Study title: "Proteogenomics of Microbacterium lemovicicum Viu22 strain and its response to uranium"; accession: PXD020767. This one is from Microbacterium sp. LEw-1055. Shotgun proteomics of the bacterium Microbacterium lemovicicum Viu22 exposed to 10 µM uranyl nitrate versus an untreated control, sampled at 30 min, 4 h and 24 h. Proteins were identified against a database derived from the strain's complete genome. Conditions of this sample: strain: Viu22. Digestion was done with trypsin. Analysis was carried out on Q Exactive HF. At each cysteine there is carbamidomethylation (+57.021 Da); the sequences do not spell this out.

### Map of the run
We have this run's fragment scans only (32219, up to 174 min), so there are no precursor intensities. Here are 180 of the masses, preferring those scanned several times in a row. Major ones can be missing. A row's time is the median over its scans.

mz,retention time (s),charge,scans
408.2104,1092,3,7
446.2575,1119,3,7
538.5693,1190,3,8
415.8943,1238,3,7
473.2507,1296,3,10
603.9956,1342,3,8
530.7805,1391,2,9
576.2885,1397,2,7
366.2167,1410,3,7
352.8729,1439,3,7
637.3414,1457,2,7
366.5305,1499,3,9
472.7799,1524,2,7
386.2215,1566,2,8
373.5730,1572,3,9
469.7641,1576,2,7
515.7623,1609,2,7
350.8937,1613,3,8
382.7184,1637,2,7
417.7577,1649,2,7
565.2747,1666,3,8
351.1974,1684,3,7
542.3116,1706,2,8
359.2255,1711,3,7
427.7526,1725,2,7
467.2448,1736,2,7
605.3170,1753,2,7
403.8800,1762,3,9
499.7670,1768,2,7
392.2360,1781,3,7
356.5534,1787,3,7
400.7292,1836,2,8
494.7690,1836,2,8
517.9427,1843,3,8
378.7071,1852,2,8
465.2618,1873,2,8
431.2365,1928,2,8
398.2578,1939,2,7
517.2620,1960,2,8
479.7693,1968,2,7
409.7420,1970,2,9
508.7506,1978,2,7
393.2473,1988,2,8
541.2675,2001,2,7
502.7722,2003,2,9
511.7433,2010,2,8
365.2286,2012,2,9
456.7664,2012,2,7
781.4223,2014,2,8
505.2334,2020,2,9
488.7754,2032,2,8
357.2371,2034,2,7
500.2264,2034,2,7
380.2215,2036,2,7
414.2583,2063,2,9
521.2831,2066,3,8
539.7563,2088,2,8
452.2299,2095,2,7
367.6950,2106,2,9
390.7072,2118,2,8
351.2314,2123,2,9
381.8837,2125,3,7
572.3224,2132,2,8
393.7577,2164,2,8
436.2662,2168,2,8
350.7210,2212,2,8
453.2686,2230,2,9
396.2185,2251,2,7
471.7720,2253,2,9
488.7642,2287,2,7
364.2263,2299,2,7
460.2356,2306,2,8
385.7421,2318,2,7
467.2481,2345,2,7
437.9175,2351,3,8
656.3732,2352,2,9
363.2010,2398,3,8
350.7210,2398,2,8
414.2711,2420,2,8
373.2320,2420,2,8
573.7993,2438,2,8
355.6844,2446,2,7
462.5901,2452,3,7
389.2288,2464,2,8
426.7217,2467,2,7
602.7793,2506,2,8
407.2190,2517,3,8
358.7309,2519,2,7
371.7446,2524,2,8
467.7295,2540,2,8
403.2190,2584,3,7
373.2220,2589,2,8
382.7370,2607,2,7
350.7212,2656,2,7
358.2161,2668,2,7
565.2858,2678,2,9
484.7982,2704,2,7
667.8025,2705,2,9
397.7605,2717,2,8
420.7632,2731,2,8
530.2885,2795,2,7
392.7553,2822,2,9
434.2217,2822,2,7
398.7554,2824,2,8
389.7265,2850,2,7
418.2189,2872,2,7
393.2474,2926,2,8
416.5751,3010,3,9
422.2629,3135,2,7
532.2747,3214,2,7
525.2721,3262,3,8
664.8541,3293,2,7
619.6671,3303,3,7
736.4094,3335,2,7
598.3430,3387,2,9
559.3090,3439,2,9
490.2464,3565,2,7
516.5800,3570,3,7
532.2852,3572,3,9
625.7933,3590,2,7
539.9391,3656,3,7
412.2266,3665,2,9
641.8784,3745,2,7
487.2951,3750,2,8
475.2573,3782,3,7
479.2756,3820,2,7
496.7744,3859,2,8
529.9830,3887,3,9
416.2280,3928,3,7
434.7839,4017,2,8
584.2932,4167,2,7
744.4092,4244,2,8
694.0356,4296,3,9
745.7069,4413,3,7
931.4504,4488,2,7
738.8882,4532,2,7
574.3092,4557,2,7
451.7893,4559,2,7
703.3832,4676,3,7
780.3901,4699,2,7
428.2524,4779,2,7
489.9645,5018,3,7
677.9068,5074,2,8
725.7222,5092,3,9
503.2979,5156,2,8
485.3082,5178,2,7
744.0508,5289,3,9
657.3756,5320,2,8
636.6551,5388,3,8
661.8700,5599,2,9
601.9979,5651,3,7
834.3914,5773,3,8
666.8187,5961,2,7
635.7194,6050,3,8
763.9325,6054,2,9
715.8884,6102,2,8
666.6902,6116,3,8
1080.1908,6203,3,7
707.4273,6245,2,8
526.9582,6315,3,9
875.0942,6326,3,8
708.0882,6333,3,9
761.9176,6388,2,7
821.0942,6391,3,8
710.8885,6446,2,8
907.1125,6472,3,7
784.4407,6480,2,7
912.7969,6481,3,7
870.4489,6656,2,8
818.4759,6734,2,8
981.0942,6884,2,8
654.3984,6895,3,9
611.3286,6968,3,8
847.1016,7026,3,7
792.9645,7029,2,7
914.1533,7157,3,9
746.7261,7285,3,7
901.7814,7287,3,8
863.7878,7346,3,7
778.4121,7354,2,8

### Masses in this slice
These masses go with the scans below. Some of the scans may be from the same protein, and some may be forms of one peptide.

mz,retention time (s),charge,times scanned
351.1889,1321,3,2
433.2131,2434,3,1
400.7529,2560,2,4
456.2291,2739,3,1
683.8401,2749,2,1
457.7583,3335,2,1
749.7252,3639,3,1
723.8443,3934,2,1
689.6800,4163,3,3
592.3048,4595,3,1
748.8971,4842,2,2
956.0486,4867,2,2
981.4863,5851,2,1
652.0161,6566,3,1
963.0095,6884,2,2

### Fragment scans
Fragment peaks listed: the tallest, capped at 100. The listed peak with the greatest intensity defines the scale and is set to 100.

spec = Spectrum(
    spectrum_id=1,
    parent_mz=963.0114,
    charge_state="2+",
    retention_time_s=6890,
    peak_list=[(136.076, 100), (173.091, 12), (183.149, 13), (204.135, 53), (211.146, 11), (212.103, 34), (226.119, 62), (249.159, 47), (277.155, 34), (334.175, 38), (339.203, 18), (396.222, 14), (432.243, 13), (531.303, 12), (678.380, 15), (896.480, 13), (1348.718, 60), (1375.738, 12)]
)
Peaks accounted for:
| m/z | ion |
|---|---|
| 204.135 | y2 +GK |
| 432.243 | y4 +LD |
| 678.380 | y6 +FV |
| 896.480 | y8 +FA |
| 1348.718 | y12 |
| 277.155 | b2 +LY |
| 334.175 | b3 +G |
| 249.159 | a2 |
| 173.091 | int. AT |
| 183.149 | int. PL-CO |
| 211.146 | int. PL |
| 396.222 | int. APLN |
| 136.076 | imm Y |
Possible peptides:
* LYGATAPLNQFAFVLDGK (confidence 90%)

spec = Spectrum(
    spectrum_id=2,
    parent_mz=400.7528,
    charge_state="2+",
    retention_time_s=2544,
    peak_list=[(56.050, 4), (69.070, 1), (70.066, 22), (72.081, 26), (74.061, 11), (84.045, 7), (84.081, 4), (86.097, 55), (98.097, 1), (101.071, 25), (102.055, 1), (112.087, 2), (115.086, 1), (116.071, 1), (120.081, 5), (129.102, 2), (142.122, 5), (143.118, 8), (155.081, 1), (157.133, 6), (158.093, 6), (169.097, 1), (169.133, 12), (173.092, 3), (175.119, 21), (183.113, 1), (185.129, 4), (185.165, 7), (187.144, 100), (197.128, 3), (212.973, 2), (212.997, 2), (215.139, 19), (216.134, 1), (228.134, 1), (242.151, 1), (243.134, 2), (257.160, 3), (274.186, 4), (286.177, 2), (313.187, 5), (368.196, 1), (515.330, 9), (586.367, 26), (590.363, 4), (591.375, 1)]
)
Peaks accounted for:
| m/z | ion |
|---|---|
| 175.119 | y1 +R |
| 274.186 | y2 +V |
| 515.330 | y4 +LQ |
| 586.367 | y5 +A |
| 215.139 | b2 +TL |
| 286.177 | b3 +A |
| 158.093 | y1-NH3 |
| 257.160 | y2-NH3 |
| 197.128 | b2-H2O |
| 74.061 | a1 |
| 187.144 | a2 |
| 157.133 | int. LA-CO |
| 185.129 | int. LA |
| 228.134 | int. QV |
| 242.151 | int. LQ |
| 313.187 | int. ALQ |
| 72.081 | imm V |
| 84.045 | imm Q-NH3 |
| 86.097 | imm L/I |
| 101.071 | imm Q |
| 112.087 | imm R-NH3 |
Possible peptides:
* TLALQVR (confidence 95%)

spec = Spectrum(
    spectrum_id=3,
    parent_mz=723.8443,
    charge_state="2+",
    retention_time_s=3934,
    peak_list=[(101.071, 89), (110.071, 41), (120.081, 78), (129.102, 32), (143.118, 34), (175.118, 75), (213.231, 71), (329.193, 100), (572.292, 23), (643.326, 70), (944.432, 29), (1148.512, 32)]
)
Peaks accounted for:
| m/z | ion |
|---|---|
| 175.118 | y1 +R |
| 329.193 | y3 +PG |
| 572.292 | y5 +GW |
| 643.326 | y6 +A |
| 1148.512 | y11 |
| 143.118 | a2 |
| 101.071 | imm Q |
| 120.081 | imm F |
Possible peptides:
* VAQGFDADAGWPGR (confidence 90%)

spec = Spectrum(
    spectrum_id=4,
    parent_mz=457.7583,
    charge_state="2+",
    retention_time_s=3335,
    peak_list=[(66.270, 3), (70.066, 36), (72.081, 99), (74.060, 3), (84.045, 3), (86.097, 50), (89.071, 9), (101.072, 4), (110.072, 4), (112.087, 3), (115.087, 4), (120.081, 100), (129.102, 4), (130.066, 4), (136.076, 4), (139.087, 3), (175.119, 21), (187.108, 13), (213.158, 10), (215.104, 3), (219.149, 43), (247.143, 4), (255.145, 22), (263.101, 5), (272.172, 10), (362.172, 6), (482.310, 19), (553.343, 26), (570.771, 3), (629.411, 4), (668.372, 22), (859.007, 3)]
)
Peaks accounted for:
| m/z | ion |
|---|---|
| 175.119 | y1 +R |
| 272.172 | y2 +P |
| 482.310 | y4 +PL |
| 553.343 | y5 +A |
| 668.372 | y6 +D |
| 247.143 | b2 +VF |
| 362.172 | b3 +D |
| 255.145 | y2-NH3 |
| 219.149 | a2 |
| 263.101 | int. FD |
| 70.066 | imm P |
| 72.081 | imm V |
| 86.097 | imm L/I |
| 112.087 | imm R-NH3 |
| 120.081 | imm F |
Possible peptides:
* VFDAPLPR (confidence 99%)

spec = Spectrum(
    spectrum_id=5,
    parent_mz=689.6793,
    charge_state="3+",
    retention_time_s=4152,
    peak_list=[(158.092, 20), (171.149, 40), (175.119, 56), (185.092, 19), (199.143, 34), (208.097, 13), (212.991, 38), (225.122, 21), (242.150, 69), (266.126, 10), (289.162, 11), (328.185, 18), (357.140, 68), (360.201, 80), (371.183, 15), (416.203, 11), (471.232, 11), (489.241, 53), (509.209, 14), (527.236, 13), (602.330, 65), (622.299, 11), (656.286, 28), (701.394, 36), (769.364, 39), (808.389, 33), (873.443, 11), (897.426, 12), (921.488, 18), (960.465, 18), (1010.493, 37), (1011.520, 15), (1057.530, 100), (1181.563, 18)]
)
Peaks accounted for:
| m/z | ion |
|---|---|
| 175.119 | y1 +R |
| 289.162 | y3 +GG |
| 360.201 | y4 +A |
| 489.241 | y5 +E |
| 602.330 | y6 +L |
| 701.394 | y7 +V |
| 873.443 | y9 +GD |
| 960.465 | y10 +S |
| 1057.530 | y11 +P |
| 242.150 | b2 +LQ |
| 897.426 | b8 |
| 1010.493 | b9 +L |
| 158.092 | y1-NH3 |
| 471.232 | y5-H2O |
| 225.122 | b2-NH3 |
| 622.299 | b6-H2O |
| 185.092 | int. PS |
| 266.126 | int. HQ |
| 328.185 | int. DVL |
| 357.140 | int. PSGD |
Possible peptides:
* LQFGGHQELPSGDVLEAGGR (confidence 99%)

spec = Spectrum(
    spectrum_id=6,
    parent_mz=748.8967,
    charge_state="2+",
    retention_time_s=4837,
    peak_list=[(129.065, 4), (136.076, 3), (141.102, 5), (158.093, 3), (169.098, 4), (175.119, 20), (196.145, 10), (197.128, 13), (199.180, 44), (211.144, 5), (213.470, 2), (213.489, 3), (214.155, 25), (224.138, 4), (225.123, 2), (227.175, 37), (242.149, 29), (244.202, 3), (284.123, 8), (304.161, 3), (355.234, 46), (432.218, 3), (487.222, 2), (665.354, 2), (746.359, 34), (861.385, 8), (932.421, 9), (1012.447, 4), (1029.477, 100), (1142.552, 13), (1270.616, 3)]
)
Peaks accounted for:
| m/z | ion |
|---|---|
| 175.119 | y1 +R |
| 304.161 | y2 +E |
| 432.218 | y3 +Q |
| 746.359 | y5 +WQ |
| 861.385 | y6 +D |
| 932.421 | y7 +A |
| 1029.477 | y8 +P |
| 1142.552 | y9 +L |
| 1270.616 | y10 +Q |
| 227.175 | b2 +LL |
| 355.234 | b3 +Q |
| 158.093 | y1-NH3 |
| 1012.447 | y8-NH3 |
| 199.180 | a2 |
| 141.102 | int. PA-CO |
| 169.098 | int. PA |
| 211.144 | int. LP |
| 214.155 | int. LQ-CO |
| 242.149 | int. LQ |
| 284.123 | int. PAD |
Possible peptides:
* LLQLPADWQQER (confidence 99%)

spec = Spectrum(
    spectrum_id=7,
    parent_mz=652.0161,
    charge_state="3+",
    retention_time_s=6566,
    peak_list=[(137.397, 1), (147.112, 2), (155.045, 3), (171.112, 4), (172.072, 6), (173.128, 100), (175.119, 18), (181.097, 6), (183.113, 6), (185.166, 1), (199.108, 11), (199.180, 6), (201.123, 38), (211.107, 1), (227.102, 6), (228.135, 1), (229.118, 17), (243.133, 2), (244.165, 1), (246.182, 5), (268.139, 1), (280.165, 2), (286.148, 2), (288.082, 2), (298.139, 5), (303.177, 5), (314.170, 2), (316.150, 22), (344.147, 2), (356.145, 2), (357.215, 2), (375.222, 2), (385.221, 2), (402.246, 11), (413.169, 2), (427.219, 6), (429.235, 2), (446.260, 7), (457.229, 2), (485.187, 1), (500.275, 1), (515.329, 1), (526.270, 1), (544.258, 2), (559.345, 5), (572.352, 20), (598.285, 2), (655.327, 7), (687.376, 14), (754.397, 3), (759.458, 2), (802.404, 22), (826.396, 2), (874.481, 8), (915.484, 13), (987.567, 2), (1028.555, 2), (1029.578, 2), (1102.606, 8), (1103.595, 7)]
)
Peaks accounted for:
| m/z | ion |
|---|---|
| 175.119 | y1 +R |
| 303.177 | y2 +Q |
| 402.246 | y3 +V |
| 515.329 | y4 +I |
| 572.352 | y5 +G |
| 687.376 | y6 +D |
| 802.404 | y7 +D |
| 915.484 | y8 +L |
| 172.072 | b2 +GN |
| 598.285 | b6 |
| 826.396 | b8 +VE |
| 286.148 | y2-NH3 |
| 385.221 | y3-NH3 |
| 155.045 | b2-NH3 |
| 288.082 | int. DDG |
| 344.147 | int. LDD |
| 427.219 | int. PTVE |
| 457.229 | int. VEVE |
| 655.327 | int. PTVEVE |
Possible peptides:
* GNPTVEVEVLLDDGIVQR picked at isotope +1 (confidence 90%)
Looks chimeric with: SLDLDSIIAEVK [z=2] - y1 147.112, b2 201.123, y2 246.182, b3 316.150, y3 375.222, b4 429.235, y4 446.260, b5 544.258, y5 559.345, y7 759.458, y8 874.481, y9 987.567

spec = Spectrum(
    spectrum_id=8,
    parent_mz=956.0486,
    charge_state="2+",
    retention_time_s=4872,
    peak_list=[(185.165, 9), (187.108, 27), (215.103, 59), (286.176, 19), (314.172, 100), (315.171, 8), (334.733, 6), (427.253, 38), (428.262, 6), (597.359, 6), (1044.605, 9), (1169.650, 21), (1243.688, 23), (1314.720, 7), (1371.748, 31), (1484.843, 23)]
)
Peaks accounted for:
| m/z | ion |
|---|---|
| 1044.605 | y10 |
| 1243.688 | y13 +GAA |
| 1314.720 | y14 +A |
| 1371.748 | y15 +G |
| 1484.843 | y16 +I |
| 215.103 | b2 +DV |
| 314.172 | b3 +V |
| 427.253 | b4 +I |
| 597.359 | b6 +IG |
| 1169.650 | y12-NH3 |
| 187.108 | a2 |
| 286.176 | a3 |
Possible peptides:
* DVVIIGAGAAGLTAANELKK (confidence 90%)

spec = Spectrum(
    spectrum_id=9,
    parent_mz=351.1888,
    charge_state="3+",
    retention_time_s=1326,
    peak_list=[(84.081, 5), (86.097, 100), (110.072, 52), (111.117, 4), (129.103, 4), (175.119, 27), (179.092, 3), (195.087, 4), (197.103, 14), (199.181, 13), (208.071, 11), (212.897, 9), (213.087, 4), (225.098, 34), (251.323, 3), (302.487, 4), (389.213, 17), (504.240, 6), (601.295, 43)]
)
Peaks accounted for:
| m/z | ion |
|---|---|
| 175.119 | y1 +R |
| 389.213 | y3 +VD |
| 504.240 | y4 +D |
| 601.295 | y5 +P |
| 199.181 | a2 |
| 197.103 | int. SH-CO |
| 213.087 | int. PD |
| 225.098 | int. SH |
| 86.097 | imm L/I |
| 110.072 | imm H |
Possible peptides:
* LISHPDVDR (confidence 99%)

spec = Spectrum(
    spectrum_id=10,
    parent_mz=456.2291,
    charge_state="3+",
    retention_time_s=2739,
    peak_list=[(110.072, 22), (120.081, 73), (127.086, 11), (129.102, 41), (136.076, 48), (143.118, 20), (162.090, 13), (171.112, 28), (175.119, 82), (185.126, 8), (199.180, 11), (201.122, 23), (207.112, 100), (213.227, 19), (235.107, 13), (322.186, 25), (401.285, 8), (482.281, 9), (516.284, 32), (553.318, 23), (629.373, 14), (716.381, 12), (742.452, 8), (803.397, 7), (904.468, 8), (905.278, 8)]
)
Peaks accounted for:
| m/z | ion |
|---|---|
| 175.119 | y1 +R |
| 482.281 | y4 +AVH |
| 553.318 | y5 +A |
| 716.381 | y6 +Y |
| 904.468 | y8 +TS |
| 235.107 | b2 +SF |
| 207.112 | a2 |
| 143.118 | int. AV-CO |
| 171.112 | int. AV |
| 110.072 | imm H |
| 120.081 | imm F |
| 136.076 | imm Y |
Possible peptides:
* SFVETSYAAVHR (confidence 99%)

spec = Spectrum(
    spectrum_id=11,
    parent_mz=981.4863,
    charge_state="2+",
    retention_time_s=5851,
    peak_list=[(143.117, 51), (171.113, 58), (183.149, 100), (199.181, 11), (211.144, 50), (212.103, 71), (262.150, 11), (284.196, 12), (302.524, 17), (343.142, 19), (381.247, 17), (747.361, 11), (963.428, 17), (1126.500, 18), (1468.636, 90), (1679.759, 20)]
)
Peaks accounted for:
| m/z | ion |
|---|---|
| 262.150 | y2 +SR |
| 747.361 | y6 |
| 963.428 | y8 +SE |
| 1126.500 | y9 +Y |
| 1468.636 | y12 +PNM |
| 171.113 | b2 +AV |
| 284.196 | b3 +L |
| 381.247 | b4 +P |
| 143.117 | a2 |
| 183.149 | int. LP-CO |
| 211.144 | int. LP |
| 212.103 | int. PN |
| 343.142 | int. PNM |
Possible peptides:
* AVLPLPNMYSELNEESR (confidence 99%)

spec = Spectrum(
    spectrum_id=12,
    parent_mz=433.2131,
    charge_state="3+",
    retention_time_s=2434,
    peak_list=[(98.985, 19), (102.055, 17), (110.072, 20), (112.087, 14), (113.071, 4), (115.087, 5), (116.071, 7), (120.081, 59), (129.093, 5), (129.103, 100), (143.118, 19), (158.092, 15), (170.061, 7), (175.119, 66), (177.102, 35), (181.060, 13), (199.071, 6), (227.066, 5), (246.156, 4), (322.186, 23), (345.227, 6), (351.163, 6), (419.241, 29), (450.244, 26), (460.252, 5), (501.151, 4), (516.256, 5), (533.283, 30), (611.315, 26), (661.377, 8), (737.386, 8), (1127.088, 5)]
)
Peaks accounted for: nothing assigned
Possible peptides: no reliable match

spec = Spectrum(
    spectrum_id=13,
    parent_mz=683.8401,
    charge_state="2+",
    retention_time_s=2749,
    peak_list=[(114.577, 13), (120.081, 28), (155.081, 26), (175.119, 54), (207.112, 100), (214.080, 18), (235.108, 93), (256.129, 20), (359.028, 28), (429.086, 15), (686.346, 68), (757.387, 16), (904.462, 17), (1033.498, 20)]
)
Same neutral mass as scan 10, at another charge and at about the same time. Recurring here: that scan's b2, y1 and y8.
Peaks accounted for:
| m/z | ion |
|---|---|
| 175.119 | y1 +R |
| 904.462 | y8 |
| 1033.498 | y9 +E |
| 235.108 | b2 +SF |
| 207.112 | a2 |
| 120.081 | imm F |
Possible peptides:
* SFVETSYAAVHR (confidence 90%)

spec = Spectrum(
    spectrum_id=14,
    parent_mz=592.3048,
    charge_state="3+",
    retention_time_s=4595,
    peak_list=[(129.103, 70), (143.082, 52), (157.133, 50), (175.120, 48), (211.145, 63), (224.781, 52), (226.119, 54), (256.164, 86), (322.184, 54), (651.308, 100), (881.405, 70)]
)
Peaks accounted for:
| m/z | ion |
|---|---|
| 175.120 | y1 +R |
| 322.184 | y2 +F |
| 226.119 | y3++ +E |
| 651.308 | y5 +AE |
| 881.405 | y7 +TE |
| 143.082 | b2 +AA |
| 256.164 | b3 +L |
Possible peptides:
* AALAALTGPQTEAEEFR (confidence 90%)

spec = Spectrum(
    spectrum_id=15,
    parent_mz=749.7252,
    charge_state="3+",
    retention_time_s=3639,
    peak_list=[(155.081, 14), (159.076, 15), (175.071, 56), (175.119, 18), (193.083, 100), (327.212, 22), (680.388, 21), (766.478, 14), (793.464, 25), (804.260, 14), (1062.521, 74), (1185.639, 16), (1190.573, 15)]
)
Peaks accounted for:
| m/z | ion |
|---|---|
| 193.083 | y2 +SS |
| 1062.521 | y10 |
| 1190.573 | y12 +GA |
| 327.212 | b3 +IGR |
| 680.388 | b6 +PQQ |
| 793.464 | b7 +L |
| 1185.639 | b11 |
| 175.071 | y2-H2O |
| 155.081 | int. PG |
| 159.076 | int. TG |
Possible peptides:
* IGRPQQLYTGAPARDYPGLSS (confidence 90%)

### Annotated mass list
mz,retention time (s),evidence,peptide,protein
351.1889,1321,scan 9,LISHPDVDR,-
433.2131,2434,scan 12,unknown,-
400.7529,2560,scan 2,TLALQVR,-
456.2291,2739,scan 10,SFVETSYAAVHR,-
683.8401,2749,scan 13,SFVETSYAAVHR,-
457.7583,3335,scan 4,VFDAPLPR,-
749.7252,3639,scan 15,IGRPQQLYTGAPARDYPGLSS,-
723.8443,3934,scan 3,VAQGFDADAGWPGR,-
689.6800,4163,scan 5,LQFGGHQELPSGDVLEAGGR,-
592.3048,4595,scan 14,AALAALTGPQTEAEEFR,-
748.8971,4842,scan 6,LLQLPADWQQER,-
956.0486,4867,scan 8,DVVIIGAGAAGLTAANELKK,-
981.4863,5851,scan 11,AVLPLPNMYSELNEESR,-
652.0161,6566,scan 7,GNPTVEVEVLLDDGIVQR picked at isotope +1,eno
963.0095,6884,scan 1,LYGATAPLNQFAFVLDGK,-